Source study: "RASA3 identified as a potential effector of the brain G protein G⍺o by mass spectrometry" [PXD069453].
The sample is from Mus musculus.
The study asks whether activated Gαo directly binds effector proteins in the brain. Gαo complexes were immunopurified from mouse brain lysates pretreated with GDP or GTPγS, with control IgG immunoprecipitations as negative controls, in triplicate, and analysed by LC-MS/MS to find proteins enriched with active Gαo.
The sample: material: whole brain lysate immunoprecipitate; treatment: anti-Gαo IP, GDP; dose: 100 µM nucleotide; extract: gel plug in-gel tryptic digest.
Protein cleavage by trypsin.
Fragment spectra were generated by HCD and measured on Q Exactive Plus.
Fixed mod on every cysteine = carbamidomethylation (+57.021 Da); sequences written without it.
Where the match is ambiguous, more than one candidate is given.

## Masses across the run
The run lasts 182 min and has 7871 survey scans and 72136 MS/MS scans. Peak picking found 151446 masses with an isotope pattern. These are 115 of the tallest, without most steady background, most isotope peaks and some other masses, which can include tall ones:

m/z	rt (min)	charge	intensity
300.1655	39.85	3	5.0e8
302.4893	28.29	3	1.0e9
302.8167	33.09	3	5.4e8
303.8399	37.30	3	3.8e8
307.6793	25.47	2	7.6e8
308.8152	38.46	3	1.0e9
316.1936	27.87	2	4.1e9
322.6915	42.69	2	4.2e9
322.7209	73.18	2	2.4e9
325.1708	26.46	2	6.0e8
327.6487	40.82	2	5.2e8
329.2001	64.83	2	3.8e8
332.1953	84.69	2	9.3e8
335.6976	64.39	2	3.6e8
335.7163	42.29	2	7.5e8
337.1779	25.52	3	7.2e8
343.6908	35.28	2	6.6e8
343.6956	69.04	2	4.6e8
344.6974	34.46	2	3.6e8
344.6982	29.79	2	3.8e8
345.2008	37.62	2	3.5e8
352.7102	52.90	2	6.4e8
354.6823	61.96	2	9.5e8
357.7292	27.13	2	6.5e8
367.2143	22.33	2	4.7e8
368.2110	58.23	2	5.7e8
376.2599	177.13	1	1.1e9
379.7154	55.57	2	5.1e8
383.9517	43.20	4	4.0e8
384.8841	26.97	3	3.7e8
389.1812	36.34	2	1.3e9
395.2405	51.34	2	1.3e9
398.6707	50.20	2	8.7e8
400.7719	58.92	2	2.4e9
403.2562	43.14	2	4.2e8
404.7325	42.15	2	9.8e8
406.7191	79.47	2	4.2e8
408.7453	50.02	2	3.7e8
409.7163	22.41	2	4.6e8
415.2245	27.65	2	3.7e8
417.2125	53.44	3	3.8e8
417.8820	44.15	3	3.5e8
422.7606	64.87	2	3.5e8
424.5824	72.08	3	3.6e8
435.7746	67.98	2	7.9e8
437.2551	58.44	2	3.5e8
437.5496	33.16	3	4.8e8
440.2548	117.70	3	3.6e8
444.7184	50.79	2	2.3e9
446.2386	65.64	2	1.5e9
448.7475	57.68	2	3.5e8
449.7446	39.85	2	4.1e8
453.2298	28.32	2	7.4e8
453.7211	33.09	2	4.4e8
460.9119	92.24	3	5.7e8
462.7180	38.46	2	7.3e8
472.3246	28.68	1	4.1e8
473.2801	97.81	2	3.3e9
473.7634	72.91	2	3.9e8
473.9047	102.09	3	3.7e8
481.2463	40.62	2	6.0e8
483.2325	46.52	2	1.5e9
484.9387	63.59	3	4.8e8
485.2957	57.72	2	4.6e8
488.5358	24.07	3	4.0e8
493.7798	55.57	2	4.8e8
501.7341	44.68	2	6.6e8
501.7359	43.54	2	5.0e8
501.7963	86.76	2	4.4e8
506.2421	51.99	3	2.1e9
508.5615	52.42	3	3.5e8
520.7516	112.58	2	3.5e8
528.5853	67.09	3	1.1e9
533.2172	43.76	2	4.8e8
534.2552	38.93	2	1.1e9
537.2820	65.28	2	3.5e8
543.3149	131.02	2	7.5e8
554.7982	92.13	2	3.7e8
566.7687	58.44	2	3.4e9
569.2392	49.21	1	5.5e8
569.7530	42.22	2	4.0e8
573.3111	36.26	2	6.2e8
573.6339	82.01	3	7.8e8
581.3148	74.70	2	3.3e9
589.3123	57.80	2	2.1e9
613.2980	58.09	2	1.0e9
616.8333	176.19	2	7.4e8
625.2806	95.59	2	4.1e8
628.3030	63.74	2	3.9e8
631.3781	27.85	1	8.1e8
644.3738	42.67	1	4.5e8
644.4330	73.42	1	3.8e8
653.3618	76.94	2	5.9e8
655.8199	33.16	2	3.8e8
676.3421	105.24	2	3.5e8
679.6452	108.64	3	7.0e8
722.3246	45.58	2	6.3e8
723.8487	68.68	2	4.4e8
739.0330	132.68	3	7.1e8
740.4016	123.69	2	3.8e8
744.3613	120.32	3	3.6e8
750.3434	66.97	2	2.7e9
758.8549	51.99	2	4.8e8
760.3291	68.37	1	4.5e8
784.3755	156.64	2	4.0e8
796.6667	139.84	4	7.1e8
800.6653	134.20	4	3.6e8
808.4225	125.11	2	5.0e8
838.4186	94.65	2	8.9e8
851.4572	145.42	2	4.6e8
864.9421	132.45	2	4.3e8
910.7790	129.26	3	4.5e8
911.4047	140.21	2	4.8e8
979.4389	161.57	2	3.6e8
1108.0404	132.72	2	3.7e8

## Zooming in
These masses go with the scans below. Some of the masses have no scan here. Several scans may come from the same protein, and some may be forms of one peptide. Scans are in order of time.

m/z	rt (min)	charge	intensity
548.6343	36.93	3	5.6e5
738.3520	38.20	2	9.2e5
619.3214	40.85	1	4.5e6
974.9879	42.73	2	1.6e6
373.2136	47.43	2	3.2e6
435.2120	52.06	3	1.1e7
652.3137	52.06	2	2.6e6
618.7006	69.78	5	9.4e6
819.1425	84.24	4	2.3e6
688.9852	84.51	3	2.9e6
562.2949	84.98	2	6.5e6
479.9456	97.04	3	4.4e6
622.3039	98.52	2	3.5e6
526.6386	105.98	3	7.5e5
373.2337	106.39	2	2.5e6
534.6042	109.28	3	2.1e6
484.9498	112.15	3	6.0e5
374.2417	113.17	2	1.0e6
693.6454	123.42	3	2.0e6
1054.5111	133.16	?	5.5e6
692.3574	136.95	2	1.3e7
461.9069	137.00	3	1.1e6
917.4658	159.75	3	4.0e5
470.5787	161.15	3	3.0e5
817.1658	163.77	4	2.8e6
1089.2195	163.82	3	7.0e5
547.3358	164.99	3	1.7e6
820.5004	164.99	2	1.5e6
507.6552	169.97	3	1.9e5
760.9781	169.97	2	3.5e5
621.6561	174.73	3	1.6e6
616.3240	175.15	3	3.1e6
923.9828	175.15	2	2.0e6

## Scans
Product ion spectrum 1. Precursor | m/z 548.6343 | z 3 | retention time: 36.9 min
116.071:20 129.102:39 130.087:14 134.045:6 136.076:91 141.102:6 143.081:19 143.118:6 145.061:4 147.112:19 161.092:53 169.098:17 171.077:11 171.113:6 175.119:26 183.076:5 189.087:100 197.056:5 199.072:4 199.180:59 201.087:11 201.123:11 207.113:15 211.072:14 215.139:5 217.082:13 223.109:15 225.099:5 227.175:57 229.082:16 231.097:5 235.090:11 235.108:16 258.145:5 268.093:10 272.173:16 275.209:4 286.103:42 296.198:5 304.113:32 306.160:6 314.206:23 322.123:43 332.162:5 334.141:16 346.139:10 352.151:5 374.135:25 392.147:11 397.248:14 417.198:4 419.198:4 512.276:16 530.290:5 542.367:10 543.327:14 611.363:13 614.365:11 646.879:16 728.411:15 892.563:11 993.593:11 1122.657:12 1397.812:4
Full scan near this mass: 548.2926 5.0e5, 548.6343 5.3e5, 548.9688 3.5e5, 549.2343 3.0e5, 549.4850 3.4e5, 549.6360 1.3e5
Leading candidate: TSYAVETGHRPGLKK
Confidence in the match: 0.99
Source protein: Phosphodiesterase (Pde4d, E9PVU7)
Ion assignments: 189.087 b_2; 136.076 Y immonium; 161.092 a_2; 129.102 y_1-H2O; 147.112 y_1; 334.141 b_3-H2O; 646.879 y_12++; 728.411 y_13++; 130.087 y_1-NH3; 611.363 y_11++; 1122.657 y_10; 993.593 y_9; 171.077 b_2-H2O; 892.563 y_8; 542.367 y_5; 352.151 b_3; 275.209 y_2

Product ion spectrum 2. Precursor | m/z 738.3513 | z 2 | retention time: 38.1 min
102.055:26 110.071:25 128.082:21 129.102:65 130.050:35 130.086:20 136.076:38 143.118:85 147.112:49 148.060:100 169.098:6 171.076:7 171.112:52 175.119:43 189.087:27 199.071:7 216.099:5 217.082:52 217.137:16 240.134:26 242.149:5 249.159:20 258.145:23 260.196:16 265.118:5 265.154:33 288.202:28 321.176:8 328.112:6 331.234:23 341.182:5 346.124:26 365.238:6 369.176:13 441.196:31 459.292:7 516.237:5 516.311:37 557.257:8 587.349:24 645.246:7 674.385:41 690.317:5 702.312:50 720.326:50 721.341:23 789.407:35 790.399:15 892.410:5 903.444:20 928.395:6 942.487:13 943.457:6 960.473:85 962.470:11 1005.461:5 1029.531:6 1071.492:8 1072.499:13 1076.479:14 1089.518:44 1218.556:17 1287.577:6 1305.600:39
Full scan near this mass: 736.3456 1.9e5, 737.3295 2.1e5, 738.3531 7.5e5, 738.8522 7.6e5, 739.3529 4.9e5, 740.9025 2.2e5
Leading candidate: AVSEEGNDSAGGAALK
Confidence in the match: 0.99
Source protein: Phosphodiesterase (Pde4d, E9PVU7)
Ion assignments: 960.473 y_11; 143.118 a_2; 129.102 y_1-H2O; 217.082 int. SE; 171.112 b_2; 147.112 y_1; 1089.518 y_12; 674.385 y_8; 1305.600 y_14; 516.311 y_6; 789.407 y_9; 189.087 int. SE-CO; 346.124 int. SEE; 240.134 b_3-H2O; 102.055 E immonium; 587.349 y_7; 258.145 b_3; 331.234 y_3; 903.444 y_10; 130.086 y_1-NH3; 1218.556 y_13; 260.196 y_2; 1072.499 y_12-NH3; 369.176 b_4-H2O; 199.071 int. SE-H2O; 459.292 y_5; 328.112 int. SEE-H2O; 1287.577 y_14-H2O; 216.099 int. SAG

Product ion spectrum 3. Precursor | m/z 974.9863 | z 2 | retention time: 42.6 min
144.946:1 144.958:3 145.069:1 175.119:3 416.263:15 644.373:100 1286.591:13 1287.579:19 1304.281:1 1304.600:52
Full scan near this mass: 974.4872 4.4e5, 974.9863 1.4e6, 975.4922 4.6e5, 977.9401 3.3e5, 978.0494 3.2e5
Leading candidate: MEQMREEKELVEQLR as its M+1 isotope
Confidence in the match: 0.45
Alternative assignments: other (prob. 0.55)
Source protein: Leucine-rich repeat and calponin homology domain-containing protein 1 (Lrch1, P62046), if the peptide is right
Ion assignments: 644.373 y_5; 1304.600 b_10; 1287.579 b_10-NH3; 416.263 y_3; 1286.591 b_10-H2O; 175.119 y_1

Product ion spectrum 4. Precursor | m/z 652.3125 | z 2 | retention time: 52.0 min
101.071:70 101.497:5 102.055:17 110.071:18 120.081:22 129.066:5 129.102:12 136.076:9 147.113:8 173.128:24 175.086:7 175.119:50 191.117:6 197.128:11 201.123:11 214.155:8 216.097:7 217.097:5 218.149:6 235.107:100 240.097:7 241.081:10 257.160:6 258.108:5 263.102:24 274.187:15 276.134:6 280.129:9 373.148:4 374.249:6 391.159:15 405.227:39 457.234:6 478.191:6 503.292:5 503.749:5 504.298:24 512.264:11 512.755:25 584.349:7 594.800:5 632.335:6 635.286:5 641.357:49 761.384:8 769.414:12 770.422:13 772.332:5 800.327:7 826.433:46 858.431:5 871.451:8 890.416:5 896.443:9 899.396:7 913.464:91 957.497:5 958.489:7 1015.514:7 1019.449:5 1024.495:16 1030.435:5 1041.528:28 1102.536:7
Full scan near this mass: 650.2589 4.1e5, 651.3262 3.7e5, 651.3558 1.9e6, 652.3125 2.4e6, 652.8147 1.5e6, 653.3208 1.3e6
Leading candidate: DFQSGQHVMVR
Confidence in the match: 0.99
Source protein: Vesicle-fusing ATPase (Nsf, P46460)
Ion assignments: 235.107 a_2; 913.464 y_8; 101.071 Q immonium; 175.119 y_1; 641.357 y_5; 826.433 y_7; 405.227 y_3; 1041.528 y_9; 512.755 y_9-NH3++; 504.298 y_4; 263.102 b_2; 120.081 F immonium; 110.071 H immonium; 1024.495 y_9-NH3; 274.187 y_2; 391.159 b_3; 769.414 y_6; 512.264 y_9-H2O++; 896.443 y_8-NH3; 216.097 int. QS; 800.327 b_7; 899.396 b_8; 457.234 y_8++; 276.134 int. FQ; 257.160 y_2-NH3; 478.191 b_4; 772.332 a_7; 1030.435 b_9; 594.800 y_10++; 373.148 b_3-H2O

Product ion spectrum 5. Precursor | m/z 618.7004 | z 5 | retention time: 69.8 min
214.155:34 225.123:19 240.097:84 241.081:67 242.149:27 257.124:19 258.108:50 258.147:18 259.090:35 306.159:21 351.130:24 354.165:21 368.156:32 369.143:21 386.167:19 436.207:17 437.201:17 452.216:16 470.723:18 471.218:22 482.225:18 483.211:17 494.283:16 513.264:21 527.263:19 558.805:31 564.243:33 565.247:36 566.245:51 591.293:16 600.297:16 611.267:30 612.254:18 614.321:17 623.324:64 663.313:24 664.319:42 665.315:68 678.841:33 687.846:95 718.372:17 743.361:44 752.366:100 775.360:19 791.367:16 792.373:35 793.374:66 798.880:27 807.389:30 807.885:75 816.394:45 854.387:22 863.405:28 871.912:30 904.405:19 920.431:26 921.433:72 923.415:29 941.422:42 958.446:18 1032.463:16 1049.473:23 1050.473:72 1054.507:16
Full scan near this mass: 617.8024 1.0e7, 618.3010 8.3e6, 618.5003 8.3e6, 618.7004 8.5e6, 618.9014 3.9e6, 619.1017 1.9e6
Leading candidate: no peptide assigned

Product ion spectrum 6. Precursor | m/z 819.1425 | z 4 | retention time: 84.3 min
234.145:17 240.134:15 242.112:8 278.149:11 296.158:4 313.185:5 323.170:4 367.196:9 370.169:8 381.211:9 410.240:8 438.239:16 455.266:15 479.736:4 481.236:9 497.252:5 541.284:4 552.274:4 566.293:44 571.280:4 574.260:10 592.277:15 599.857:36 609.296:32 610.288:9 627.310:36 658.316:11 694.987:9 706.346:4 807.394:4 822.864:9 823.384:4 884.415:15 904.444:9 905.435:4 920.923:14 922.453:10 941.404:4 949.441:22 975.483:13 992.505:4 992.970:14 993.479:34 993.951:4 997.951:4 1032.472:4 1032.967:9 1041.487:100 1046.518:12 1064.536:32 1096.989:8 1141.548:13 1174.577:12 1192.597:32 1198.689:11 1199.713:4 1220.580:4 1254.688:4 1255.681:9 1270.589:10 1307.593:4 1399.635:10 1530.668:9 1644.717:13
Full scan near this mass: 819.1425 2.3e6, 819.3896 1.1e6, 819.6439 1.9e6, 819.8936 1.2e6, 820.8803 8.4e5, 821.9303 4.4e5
Leading candidate: EKGPSQPPTAAQPSGPVNMEETRPEGGYFSK
Confidence in the match: 0.99
Source protein: PALM2-AKAP2 fusion protein (Pakap, O54931)
Ion assignments: 1041.487 y_19++; 566.293 int. PPTAAQ; 627.310 b_6; 993.479 b_20-H2O++; 1064.536 b_11; 1192.597 b_12; 609.296 b_6-H2O; 949.441 y_17++; 234.145 y_2; 240.134 b_2-H2O; 884.415 y_8; 992.970 y_18++; 920.923 y_16++; 975.483 b_10-H2O; 1141.548 y_10; 1644.717 y_14; 1046.518 b_11-H2O; 1174.577 b_12-H2O; 658.316 y_6; 278.149 int. PPT-H2O; 1399.635 y_12; 922.453 b_9; 1270.589 y_11; 1032.967 y_19-NH3++; 481.236 b_5-H2O; 822.864 y_14++; 1530.668 y_13; 904.444 b_9-H2O; 381.211 y_3; 610.288 b_6-NH3; 367.196 int. PPTA; 242.112 int. GPS; 1096.989 y_20-NH3++; 370.169 int. GPSQ; 497.252 b_10++; 571.280 y_10++; 296.158 int. PPT; 706.346 b_7-H2O; 323.170 int. QPP; 905.435 b_9-NH3; 552.274 int. PSGPVN; 993.951 b_20-NH3++; 1032.472 y_19-H2O++

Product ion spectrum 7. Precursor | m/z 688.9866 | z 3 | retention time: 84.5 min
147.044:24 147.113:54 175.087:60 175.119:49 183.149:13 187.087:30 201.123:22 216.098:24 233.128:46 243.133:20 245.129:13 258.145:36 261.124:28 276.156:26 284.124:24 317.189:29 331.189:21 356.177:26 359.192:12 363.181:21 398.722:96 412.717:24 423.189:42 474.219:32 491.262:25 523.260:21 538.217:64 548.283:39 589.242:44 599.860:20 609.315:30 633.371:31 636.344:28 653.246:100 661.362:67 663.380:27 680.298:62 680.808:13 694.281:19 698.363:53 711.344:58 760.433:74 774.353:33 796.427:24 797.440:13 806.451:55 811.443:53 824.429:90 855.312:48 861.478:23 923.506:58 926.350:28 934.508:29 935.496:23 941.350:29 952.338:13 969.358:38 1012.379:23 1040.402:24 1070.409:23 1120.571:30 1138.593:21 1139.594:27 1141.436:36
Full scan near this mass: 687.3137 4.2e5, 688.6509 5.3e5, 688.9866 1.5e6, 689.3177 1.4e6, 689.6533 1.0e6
Leading candidate: NRQEVAILEASCSEDMGR
Confidence in the match: 0.90
Source protein: Actin filament-associated protein 1-like 1 (Afap1l1, Q8BZI0)
Ion assignments: 698.363 b_6; 811.443 b_7; 175.119 y_1; 589.242 y_5-H2O; 1141.436 y_10; 609.315 b_5-H2O; 941.350 y_8; 1012.379 y_9; 363.181 y_3; 694.281 y_6

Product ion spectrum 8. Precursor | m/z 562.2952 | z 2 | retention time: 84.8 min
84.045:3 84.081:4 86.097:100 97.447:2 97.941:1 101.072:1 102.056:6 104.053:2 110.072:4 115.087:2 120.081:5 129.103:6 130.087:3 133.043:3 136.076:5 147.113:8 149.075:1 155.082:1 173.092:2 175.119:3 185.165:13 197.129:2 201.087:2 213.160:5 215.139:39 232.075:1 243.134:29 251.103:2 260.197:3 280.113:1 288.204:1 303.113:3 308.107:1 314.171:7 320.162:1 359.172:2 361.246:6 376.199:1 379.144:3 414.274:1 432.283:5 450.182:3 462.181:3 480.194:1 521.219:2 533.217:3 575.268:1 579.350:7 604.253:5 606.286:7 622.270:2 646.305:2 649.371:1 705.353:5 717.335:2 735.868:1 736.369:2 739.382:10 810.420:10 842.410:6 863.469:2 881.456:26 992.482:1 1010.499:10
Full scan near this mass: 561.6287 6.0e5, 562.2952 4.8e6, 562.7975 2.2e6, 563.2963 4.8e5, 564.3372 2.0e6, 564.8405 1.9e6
Leading candidate: IEAACFATIK
Confidence in the match: 0.99
Source protein: Isocitrate dehydrogenase [NAD] subunit alpha, mitochondrial (Idh3a, Q9D6R2)
Ion assignments: 86.097 L/I immonium; 215.139 a_2; 243.134 b_2; 881.456 y_8; 1010.499 y_9; 810.420 y_7; 739.382 y_6; 147.113 y_1; 314.171 b_3; 579.350 y_5; 361.246 y_3; 102.056 E immonium; 129.103 y_1-H2O; 120.081 F immonium; 432.283 y_4; 84.081 K-NH3 immonium; 133.043 C(cam) immonium; 379.144 int. ACF; 260.197 y_2; 130.087 y_1-NH3; 450.182 int. AACF; 303.113 int. AAC; 84.045 E-H2O immonium; 201.087 int. EA; 173.092 int. AT; 992.482 y_9-H2O; 308.107 int. CF; 480.194 int. CFAT; 232.075 int. AC; 414.274 y_4-H2O; 155.082 int. AT-H2O; 320.162 int. FAT; 280.113 int. CF-CO

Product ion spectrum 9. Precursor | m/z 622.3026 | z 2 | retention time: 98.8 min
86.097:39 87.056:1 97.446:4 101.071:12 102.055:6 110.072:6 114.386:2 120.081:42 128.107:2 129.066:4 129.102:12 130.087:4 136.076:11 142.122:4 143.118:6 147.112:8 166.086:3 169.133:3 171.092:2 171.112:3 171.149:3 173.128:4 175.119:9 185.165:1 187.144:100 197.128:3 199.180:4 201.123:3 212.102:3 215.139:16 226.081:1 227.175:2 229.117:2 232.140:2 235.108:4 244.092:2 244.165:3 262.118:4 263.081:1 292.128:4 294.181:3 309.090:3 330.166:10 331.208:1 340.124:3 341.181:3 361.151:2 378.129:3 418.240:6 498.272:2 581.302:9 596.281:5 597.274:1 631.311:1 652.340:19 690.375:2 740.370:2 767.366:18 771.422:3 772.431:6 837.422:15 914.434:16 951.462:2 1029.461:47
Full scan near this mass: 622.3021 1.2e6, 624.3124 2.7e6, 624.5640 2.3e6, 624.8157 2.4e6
Leading candidate: TIDFDAYSVGR
Confidence in the match: 0.99
Source protein: Dihydropyrimidinase-related protein 1 (Crmp1, Q6P1J1)
Ion assignments: 187.144 a_2; 1029.461 y_9; 120.081 F immonium; 86.097 L/I immonium; 652.340 y_6; 767.366 y_7; 914.434 y_8; 215.139 b_2; 136.076 Y immonium; 330.166 b_3; 581.302 y_5; 175.119 y_1; 418.240 y_4; 235.108 int. AY; 378.129 int. DFD; 201.123 int. ID-CO; 197.128 b_2-H2O; 229.117 int. ID; 232.140 y_2; 331.208 y_3

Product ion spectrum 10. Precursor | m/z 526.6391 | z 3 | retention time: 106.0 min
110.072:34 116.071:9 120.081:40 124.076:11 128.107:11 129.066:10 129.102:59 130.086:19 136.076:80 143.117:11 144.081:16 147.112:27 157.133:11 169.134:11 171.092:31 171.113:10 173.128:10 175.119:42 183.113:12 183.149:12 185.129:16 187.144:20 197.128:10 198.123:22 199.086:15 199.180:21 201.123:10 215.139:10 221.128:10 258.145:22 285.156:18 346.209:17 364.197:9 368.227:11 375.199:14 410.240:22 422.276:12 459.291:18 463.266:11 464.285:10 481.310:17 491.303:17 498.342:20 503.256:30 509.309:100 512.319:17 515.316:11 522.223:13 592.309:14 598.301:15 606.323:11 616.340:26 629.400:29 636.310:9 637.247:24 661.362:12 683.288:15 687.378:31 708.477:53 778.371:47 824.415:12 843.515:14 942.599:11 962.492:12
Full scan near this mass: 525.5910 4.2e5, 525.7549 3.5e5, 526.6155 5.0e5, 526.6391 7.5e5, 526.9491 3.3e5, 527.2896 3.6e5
Leading candidate: LNDGHVVTLGLLAQK
Confidence in the match: 0.90
Source protein: Ras-specific guanine nucleotide-releasing factor 1 (Rasgrf1, P27671)
Ion assignments: 129.102 y_1-H2O; 110.072 H immonium; 629.400 y_6; 147.112 y_1; 258.145 y_2-NH3; 130.086 y_1-NH3; 459.291 y_4; 346.209 y_3; 422.276 y_8++; 942.599 y_9; 636.310 b_6

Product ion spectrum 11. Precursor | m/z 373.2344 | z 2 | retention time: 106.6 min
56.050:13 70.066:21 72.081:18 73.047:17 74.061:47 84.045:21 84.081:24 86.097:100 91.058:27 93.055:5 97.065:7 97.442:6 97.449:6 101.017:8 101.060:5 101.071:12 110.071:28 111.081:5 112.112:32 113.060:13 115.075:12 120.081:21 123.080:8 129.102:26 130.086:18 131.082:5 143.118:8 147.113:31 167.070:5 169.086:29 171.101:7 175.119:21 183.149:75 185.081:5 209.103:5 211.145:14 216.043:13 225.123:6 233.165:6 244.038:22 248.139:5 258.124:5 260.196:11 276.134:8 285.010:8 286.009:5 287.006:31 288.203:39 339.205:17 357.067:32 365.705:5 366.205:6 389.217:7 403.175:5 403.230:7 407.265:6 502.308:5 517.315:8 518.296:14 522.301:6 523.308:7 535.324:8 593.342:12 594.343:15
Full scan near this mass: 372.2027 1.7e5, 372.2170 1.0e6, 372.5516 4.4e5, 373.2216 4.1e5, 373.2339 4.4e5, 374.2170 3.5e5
Leading candidate: LAGPFLK
Confidence in the match: 0.35
Alternative assignments: [Delta:H(2)C(2)]-GLAAFLK (prob. 0.10); other (prob. 0.55)
Source protein: F-BAR and double SH3 domains protein 1 (Fchsd1, Q6PFY1), if the peptide is right
Ion assignments under the best match: 86.097 L/I immonium; 147.113 y_1; 129.102 y_1-H2O; 84.081 K-NH3 immonium; 70.066 P immonium; 120.081 F immonium; 130.086 y_1-NH3; 339.205 b_4; 260.196 y_2; 407.265 y_3

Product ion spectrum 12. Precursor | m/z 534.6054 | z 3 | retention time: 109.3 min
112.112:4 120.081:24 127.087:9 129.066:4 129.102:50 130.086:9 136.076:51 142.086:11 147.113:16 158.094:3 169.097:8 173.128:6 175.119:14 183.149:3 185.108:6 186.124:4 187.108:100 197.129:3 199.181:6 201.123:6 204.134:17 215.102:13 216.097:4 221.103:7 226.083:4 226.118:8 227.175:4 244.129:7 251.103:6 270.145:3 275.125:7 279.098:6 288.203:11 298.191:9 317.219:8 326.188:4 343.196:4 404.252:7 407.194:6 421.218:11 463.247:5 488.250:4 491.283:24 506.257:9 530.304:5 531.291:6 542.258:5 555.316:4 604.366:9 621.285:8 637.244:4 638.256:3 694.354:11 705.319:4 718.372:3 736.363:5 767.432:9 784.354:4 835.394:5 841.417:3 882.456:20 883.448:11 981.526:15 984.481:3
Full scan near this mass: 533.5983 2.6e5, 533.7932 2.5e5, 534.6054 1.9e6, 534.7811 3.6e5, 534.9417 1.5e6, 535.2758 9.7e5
Leading candidate: DVYDKVDYLSSLGK
Confidence in the match: 0.99
Source protein: Flotillin-2 (Flot2, Q60634)
Ion assignments: 187.108 a_2; 136.076 Y immonium; 129.102 y_1-H2O; 491.283 y_5; 882.456 y_8; 204.134 y_2; 147.113 y_1; 981.526 y_9; 215.102 b_2; 694.354 y_12++; 130.086 y_1-NH3; 604.366 y_6; 506.257 int. VYDK; 767.432 y_7; 621.285 b_5; 317.219 y_3; 404.252 y_4; 244.129 int. DK; 173.128 int. LS-CO; 279.098 int. YD; 201.123 int. LS; 251.103 int. YD-CO; 407.194 int. YDK; 555.316 y_10++; 186.124 y_2-H2O; 343.196 int. DKV

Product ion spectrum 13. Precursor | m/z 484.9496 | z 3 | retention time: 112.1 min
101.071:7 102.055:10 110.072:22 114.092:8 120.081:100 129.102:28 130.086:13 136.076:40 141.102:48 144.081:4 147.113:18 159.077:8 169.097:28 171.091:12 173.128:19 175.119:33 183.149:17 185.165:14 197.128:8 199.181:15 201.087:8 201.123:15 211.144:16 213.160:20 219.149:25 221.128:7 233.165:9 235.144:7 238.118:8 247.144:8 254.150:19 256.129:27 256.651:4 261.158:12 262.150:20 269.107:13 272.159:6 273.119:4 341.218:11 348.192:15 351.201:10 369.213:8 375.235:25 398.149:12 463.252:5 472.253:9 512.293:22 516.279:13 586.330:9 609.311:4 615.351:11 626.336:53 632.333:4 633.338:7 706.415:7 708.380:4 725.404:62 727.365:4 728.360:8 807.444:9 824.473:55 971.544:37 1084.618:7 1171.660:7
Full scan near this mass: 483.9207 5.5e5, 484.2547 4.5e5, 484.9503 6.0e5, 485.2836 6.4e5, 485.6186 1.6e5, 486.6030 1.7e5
Leading candidate: LPASLFVVNHISR
Confidence in the match: 0.99
Source protein: Protein DOP1B (Dop1b, Q3UHQ6)
Ion assignments: 120.081 F immonium; 725.404 y_6; 824.473 y_7; 626.336 y_5; 141.102 int. PA-CO; 971.544 y_8; 175.119 y_1; 169.097 int. PA; 256.129 int. PAS; 219.149 int. FV-CO; 375.235 y_3; 110.072 H immonium; 512.293 y_4; 262.150 y_2; 173.128 int. SL-CO; 254.150 int. ASL-H2O; 183.149 a_2; 211.144 b_2; 201.123 int. SL; 348.192 int. SLF; 516.279 int. PASLF; 261.158 int. LF; 615.351 int. PASLFV; 341.218 a_4; 351.201 b_4-H2O; 586.330 y_10++; 233.165 int. LF-CO; 807.444 y_7-NH3; 369.213 b_4; 247.144 int. FV; 159.077 int. AS; 238.118 int. PAS-H2O; 1171.660 y_10; 1084.618 y_9; 272.159 int. ASL; 708.380 y_6-NH3; 256.651 y_4++; 609.311 y_5-NH3

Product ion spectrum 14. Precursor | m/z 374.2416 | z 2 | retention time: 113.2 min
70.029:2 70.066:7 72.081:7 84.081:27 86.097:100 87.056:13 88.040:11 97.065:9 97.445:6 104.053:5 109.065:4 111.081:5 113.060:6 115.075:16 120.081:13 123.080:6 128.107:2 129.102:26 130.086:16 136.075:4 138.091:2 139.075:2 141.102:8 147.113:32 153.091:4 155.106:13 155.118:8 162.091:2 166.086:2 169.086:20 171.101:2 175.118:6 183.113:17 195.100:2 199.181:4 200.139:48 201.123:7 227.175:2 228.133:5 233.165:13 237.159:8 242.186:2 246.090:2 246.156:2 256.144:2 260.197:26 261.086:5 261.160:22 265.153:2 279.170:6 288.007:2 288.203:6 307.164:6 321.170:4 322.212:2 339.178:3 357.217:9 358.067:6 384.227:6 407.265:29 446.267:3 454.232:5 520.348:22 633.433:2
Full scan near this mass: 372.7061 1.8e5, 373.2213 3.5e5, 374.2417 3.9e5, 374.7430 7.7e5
Leading candidate: unidentified

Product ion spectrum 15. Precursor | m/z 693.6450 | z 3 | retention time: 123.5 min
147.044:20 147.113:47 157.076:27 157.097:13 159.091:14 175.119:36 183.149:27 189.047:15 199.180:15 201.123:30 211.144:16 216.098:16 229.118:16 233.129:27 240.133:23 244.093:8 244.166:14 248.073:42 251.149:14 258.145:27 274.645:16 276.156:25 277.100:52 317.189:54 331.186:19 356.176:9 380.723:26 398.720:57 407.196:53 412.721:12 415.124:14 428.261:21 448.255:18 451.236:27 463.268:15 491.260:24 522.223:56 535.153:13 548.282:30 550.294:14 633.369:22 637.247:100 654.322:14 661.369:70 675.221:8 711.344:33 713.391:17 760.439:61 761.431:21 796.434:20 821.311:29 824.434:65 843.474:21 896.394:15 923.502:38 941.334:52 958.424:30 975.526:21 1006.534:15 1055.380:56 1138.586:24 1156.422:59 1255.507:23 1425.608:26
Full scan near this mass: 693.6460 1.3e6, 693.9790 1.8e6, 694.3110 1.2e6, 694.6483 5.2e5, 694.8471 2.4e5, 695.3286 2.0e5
Leading candidate: IEGFPFAEETDMYPEFR as its M+1 isotope
Confidence in the match: 0.70
Alternative assignments: other (prob. 0.30)
Source protein: Protein turtle homolog B (Igsf9b, E9PZ19), if the peptide is right
Ion assignments: 175.119 y_1; 711.344 y_5; 548.282 y_4; 274.645 y_4++; 356.176 y_5++

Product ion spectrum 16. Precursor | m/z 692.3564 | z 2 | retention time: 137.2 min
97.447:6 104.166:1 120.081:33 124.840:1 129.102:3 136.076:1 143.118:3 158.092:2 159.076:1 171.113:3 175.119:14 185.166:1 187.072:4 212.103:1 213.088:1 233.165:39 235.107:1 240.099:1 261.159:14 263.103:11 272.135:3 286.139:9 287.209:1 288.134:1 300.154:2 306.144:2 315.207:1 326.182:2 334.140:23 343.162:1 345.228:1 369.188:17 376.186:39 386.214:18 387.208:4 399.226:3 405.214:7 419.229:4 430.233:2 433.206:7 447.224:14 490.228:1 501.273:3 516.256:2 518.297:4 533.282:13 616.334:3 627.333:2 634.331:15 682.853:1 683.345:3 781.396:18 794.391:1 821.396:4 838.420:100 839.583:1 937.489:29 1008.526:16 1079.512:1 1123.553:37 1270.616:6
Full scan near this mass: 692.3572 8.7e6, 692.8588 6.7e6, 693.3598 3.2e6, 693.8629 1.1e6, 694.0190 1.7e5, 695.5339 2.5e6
Leading candidate: IFDAVGFTFPNR
Confidence in the match: 0.99
Source protein: Neurochondrin (Ncdn, Q9Z0E0)
Ion assignments: 838.420 y_7; 376.186 b_3; 233.165 a_2; 1123.553 y_10; 120.081 F immonium; 937.489 y_8; 334.140 int. FDA; 386.214 y_3; 781.396 y_6; 369.188 y_3-NH3; 1008.526 y_9; 634.331 y_5; 175.119 y_1; 261.159 b_2; 447.224 b_4; 533.282 y_4; 263.103 int. FD; 286.139 int. DAV; 405.214 int. VGFT; 433.206 int. FDAV; 1270.616 y_11; 419.229 a_4; 187.072 int. DA; 821.396 y_7-NH3; 143.118 int. AV-CO; 171.113 int. AV; 683.345 precursor-H2O++; 272.135 y_2-NH3; 516.256 y_4-NH3; 158.092 y_1-NH3; 306.144 int. GFT; 343.162 int. DAVG; 159.076 int. DA-CO; 212.103 int. PN; 235.107 int. FD-CO; 288.134 int. GFT-H2O

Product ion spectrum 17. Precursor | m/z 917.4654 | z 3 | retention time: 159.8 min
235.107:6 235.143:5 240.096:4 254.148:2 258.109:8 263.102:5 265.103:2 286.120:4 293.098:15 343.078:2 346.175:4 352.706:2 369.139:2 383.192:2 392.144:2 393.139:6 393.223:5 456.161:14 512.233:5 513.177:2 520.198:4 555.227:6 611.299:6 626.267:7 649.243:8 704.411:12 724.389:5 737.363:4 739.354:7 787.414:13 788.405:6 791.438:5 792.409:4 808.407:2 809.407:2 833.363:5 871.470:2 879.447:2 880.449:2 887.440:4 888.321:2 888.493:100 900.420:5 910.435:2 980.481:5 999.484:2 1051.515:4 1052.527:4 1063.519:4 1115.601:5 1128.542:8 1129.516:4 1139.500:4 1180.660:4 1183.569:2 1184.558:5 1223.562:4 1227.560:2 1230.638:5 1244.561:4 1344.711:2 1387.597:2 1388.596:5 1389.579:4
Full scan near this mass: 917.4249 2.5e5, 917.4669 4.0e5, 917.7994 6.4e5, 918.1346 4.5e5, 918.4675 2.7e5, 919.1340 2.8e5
Leading candidate: GPVEEVLYDNAGLYDNLPSPTIFAR
Confidence in the match: 0.90
Source protein: Actin filament associated protein 1 (Afap1, A0A1D5RLL0)
Ion assignments: 888.493 y_8; 704.411 y_6; 393.139 int. YDN; 611.299 b_6; 724.389 b_7; 1230.638 y_11; 791.438 y_7; 1115.601 y_10; 393.223 y_3; 512.233 b_5; 1244.561 b_12; 887.440 b_8; 1227.560 b_12-NH3; 809.407 y_15-NH3++; 352.706 y_6++; 383.192 b_4; 871.470 y_8-NH3; 254.148 b_3

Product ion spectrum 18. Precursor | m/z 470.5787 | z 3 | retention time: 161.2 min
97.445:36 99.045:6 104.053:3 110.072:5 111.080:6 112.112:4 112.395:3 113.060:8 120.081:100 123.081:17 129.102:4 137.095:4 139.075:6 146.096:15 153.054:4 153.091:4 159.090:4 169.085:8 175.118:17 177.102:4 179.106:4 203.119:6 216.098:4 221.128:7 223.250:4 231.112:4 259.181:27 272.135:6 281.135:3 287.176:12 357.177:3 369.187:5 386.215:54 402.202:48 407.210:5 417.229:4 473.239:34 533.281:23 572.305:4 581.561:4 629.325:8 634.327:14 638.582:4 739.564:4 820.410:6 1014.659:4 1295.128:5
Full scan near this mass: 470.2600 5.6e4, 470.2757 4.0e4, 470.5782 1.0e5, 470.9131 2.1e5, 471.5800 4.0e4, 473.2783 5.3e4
Relative to scan 16, this peptide measures about 26.02 Da heavier. Shared peaks include scan 16's y_1, y_3, y_4 and y_5. Moved by the same mass: scan 16's b_2 to 287.176, b_3 to 402.202, b_4 to 473.239.
Leading candidate: [Delta:H(2)C(2)]-IFDAVGFTFPNR
Confidence in the match: 0.90
Source protein: Neurochondrin (Ncdn, Q9Z0E0)
Ion assignments: 120.081 F immonium; 386.215 y_3; 402.202 b_3; 473.239 b_4; 259.181 a_2; 533.281 y_4; 175.118 y_1; 634.327 y_5; 287.176 b_2; 629.325 b_6; 272.135 y_2-NH3; 820.410 y_7-H2O; 369.187 y_3-NH3; 572.305 b_5; 112.112 a_1

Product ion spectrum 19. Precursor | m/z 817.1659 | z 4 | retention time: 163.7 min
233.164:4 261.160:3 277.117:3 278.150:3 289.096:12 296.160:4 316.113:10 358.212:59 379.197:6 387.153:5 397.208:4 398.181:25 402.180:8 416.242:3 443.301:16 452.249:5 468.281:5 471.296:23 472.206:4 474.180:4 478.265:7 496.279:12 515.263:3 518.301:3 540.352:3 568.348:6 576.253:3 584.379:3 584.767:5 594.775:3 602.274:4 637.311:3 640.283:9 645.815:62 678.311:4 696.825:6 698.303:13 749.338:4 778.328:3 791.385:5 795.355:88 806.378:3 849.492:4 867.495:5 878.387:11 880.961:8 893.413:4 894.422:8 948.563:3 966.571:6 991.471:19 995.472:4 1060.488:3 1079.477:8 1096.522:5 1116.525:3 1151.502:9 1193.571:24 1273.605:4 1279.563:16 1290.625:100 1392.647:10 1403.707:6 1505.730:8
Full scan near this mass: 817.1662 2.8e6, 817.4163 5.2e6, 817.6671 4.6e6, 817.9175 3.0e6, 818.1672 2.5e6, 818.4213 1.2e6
Leading candidate: AEDASKFELCQLLPLFLPPTTVPPECHR
Confidence in the match: 0.99
Source protein: Neurochondrin (Ncdn, Q9Z0E0)
Ion assignments: 1290.625 y_11; 795.355 y_6; 645.815 y_11++; 358.212 int. PLF; 398.181 y_6++; 1193.571 y_10; 471.296 int. LPLF; 991.471 b_9; 1279.563 b_11; 698.303 y_5; 496.279 int. PPTTV; 289.096 int. CQ; 878.387 b_8; 316.113 b_3; 1392.647 b_12; 1151.502 b_10; 640.283 b_11++; 1505.730 b_13; 880.961 y_15++; 894.422 y_7; 402.180 int. LCQ; 568.348 int. PLFLP; 696.825 b_12++; 1403.707 y_12; 1096.522 y_9; 387.153 b_4; 995.472 y_8; 472.206 y_3; 397.208 int. PPTT; 602.274 b_6; 749.338 b_7; 474.180 b_5; 1273.605 y_11-NH3; 296.160 int. PPT; 233.164 int. LF-CO; 778.328 y_6-NH3; 576.253 b_10++; 277.117 int. FE; 515.263 int. LCQL; 278.150 int. PPT-H2O; 261.160 int. LF

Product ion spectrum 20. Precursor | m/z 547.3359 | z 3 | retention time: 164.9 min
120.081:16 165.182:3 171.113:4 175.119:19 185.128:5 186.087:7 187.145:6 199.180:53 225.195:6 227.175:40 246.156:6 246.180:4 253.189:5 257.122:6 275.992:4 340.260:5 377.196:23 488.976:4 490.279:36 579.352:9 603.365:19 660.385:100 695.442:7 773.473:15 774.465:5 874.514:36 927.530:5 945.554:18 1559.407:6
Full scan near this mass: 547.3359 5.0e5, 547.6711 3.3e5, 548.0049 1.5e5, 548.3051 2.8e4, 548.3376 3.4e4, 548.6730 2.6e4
Leading candidate: LLLAANVATLGLLMAR
Confidence in the match: 0.99
Source protein: Neurochondrin (Ncdn, Q9Z0E0)
Ion assignments: 660.385 y_6; 199.180 a_2; 227.175 b_2; 874.514 y_8; 490.279 y_4; 377.196 y_3; 175.119 y_1; 603.365 y_5; 945.554 y_9; 773.473 y_7; 579.352 b_6-NH3; 695.442 b_7; 186.087 int. AN; 246.156 y_2; 257.122 int. AAN; 185.128 int. LA; 340.260 b_3; 171.113 int. VA

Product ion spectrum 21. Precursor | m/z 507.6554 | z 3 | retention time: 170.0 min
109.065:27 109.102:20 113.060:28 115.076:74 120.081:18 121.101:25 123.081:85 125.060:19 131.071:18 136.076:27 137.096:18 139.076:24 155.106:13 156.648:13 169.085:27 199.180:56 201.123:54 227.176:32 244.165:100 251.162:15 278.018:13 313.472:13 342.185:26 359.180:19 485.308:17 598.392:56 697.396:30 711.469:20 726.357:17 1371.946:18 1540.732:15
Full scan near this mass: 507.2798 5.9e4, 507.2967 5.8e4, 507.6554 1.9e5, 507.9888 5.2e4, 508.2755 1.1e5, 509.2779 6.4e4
Leading candidate: ILEPMLLLLLQPK
Confidence in the match: 0.99
Source protein: Protein DOP1B (Dop1b, Q3UHQ6)
Ion assignments: 244.165 y_2; 598.392 y_5; 199.180 a_2; 227.176 b_2; 697.396 b_6; 342.185 int. PML; 711.469 y_6; 485.308 y_4

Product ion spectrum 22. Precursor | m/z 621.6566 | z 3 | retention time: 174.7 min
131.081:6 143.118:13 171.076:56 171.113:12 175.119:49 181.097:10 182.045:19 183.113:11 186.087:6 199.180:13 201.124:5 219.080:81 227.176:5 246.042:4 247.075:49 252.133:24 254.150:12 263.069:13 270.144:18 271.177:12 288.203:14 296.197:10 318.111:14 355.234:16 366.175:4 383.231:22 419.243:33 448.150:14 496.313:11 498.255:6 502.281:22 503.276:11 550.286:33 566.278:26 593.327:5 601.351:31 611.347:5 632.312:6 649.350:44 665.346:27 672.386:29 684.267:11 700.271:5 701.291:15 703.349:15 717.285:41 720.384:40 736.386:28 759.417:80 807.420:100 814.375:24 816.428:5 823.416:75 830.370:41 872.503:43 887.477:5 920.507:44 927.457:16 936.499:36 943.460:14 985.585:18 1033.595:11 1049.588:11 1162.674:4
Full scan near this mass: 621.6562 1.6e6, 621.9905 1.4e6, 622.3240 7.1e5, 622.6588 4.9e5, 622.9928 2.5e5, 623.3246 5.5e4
Leading candidate: DMANPTALLLSAVM[Oxidation]MLR
Confidence in the match: 0.80
Alternative assignments: DM[Oxidation]ANPTALLLSAVMMLR (prob. 0.15)
Source protein: Isocitrate dehydrogenase [NAD] subunit alpha, mitochondrial (Idh3a, Q9D6R2)
Ion assignments under the best match: 219.080 a_2; 759.417 y_7-CH4SO; 823.416 y_7; 247.075 b_2; 175.119 y_1; 872.503 y_8-CH4SO; 936.499 y_8; 419.243 y_3; 601.351 y_5-CH4SO; 672.386 y_6-CH4SO; 736.386 y_6; 665.346 y_5; 566.278 y_4; 814.375 b_8; 252.133 int. PTA-H2O; 383.231 int. PTAL; 502.281 y_4-CH4SO; 985.585 y_9-CH4SO; 270.144 int. PTA; 927.457 b_9; 701.291 b_7; 288.203 y_2; 318.111 b_3; 271.177 y_2-NH3; 496.313 int. PTALL; 1049.588 y_9; 684.267 b_7-NH3; 1162.674 y_10

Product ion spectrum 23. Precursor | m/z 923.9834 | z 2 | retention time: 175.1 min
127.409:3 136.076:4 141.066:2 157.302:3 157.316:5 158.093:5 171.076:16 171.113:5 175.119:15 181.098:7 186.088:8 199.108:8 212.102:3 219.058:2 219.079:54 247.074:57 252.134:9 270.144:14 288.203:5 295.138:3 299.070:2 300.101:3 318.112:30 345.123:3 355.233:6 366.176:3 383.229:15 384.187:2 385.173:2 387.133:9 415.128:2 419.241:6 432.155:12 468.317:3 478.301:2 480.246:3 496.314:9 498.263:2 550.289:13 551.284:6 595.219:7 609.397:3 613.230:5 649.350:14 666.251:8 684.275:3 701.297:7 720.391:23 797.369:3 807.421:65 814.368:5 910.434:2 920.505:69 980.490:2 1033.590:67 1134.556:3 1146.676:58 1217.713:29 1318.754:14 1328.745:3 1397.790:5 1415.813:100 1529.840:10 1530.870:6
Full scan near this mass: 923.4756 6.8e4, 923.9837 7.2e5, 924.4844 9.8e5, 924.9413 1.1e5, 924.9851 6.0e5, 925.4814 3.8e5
Leading candidate: DMANPTALLLSAVMMLR
Confidence in the match: 0.99
Source protein: Isocitrate dehydrogenase [NAD] subunit alpha, mitochondrial (Idh3a, Q9D6R2)
Ion assignments: 1415.813 y_13; 920.505 y_8; 1033.590 y_9; 807.421 y_7; 1146.676 y_10; 247.074 b_2; 219.079 a_2; 318.112 b_3; 1217.713 y_11; 720.391 y_6; 383.229 int. PTAL; 175.119 y_1; 1318.754 y_12; 649.350 y_5; 270.144 int. PTA; 550.289 y_4; 432.155 b_4; 1529.840 y_14; 496.314 int. PTALL; 252.134 int. PTA-H2O; 186.088 int. AN; 199.108 int. PT; 701.297 b_7; 181.098 int. PT-H2O; 419.241 y_3; 158.093 y_1-NH3; 171.113 int. AV; 613.230 b_6-NH3; 1397.790 y_13-H2O; 288.203 y_2; 814.368 b_8; 300.101 b_3-H2O; 609.397 int. PTALLL; 212.102 int. NP; 910.434 b_9-NH3; 384.187 int. ANPT; 415.128 b_4-NH3

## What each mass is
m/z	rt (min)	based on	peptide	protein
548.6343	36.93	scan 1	TSYAVETGHRPGLKK	Pde4d
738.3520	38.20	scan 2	AVSEEGNDSAGGAALK	Pde4d
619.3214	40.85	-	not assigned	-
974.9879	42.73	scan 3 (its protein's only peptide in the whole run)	MEQMREEKELVEQLR as its M+1 isotope (only a guess)	Lrch1, if the peptide is right (rests on one peptide)
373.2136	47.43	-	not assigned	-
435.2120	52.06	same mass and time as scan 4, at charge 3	DFQSGQHVMVR	Nsf
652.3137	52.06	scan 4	DFQSGQHVMVR	Nsf
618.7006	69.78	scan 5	not assigned	-
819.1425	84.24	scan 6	EKGPSQPPTAAQPSGPVNMEETRPEGGYFSK	Pakap
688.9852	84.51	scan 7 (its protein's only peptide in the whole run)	NRQEVAILEASCSEDMGR	Afap1l1 (rests on one peptide)
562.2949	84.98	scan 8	IEAACFATIK	Idh3a
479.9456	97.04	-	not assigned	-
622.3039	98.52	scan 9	TIDFDAYSVGR	Crmp1
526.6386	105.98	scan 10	LNDGHVVTLGLLAQK	Rasgrf1
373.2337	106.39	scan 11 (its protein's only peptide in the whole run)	LAGPFLK (only a guess)	Fchsd1, if the peptide is right (rests on one peptide)
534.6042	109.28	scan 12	DVYDKVDYLSSLGK	Flot2
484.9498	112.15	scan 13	LPASLFVVNHISR	Dop1b
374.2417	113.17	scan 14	not assigned	-
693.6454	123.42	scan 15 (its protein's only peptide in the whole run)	IEGFPFAEETDMYPEFR as its M+1 isotope (uncertain)	Igsf9b, if the peptide is right (rests on one peptide)
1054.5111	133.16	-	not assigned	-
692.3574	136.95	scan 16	IFDAVGFTFPNR	Ncdn
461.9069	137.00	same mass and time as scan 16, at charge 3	IFDAVGFTFPNR	Ncdn
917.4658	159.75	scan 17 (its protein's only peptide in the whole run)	GPVEEVLYDNAGLYDNLPSPTIFAR	Afap1 (rests on one peptide)
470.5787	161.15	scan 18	[Delta:H(2)C(2)]-IFDAVGFTFPNR	Ncdn
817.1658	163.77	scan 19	AEDASKFELCQLLPLFLPPTTVPPECHR	Ncdn
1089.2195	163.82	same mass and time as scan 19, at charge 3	AEDASKFELCQLLPLFLPPTTVPPECHR	Ncdn
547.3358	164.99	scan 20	LLLAANVATLGLLMAR	Ncdn
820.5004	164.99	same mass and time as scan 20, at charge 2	LLLAANVATLGLLMAR	Ncdn
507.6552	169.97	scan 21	ILEPMLLLLLQPK	Dop1b
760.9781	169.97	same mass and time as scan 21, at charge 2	ILEPMLLLLLQPK	Dop1b
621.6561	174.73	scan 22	DMANPTALLLSAVM[Oxidation]MLR (site uncertain)	Idh3a
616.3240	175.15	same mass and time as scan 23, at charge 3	DMANPTALLLSAVMMLR	Idh3a
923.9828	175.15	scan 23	DMANPTALLLSAVMMLR	Idh3a

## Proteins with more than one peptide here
- Scans 1 and 2: 2 peptides of Phosphodiesterase (Pde4d, E9PVU7). These scans cover residues 12-27 and 119-133 of its 803 residues.
- Scans 8, 22 and 23: 2 peptides of Isocitrate dehydrogenase [NAD] subunit alpha, mitochondrial (Idh3a, Q9D6R2). These scans cover residues 300-316 and 327-336 of its 366 residues.
- Scans 13 and 21: 2 peptides of Protein DOP1B (Dop1b, Q3UHQ6). These scans cover residues 197-209 and 993-1005 of its 2295 residues.
- Scans 16, 18, 19 and 20: 3 peptides of Neurochondrin (Ncdn, Q9Z0E0). These scans cover residues 76-87, 232-259 and 563-578 of its 729 residues.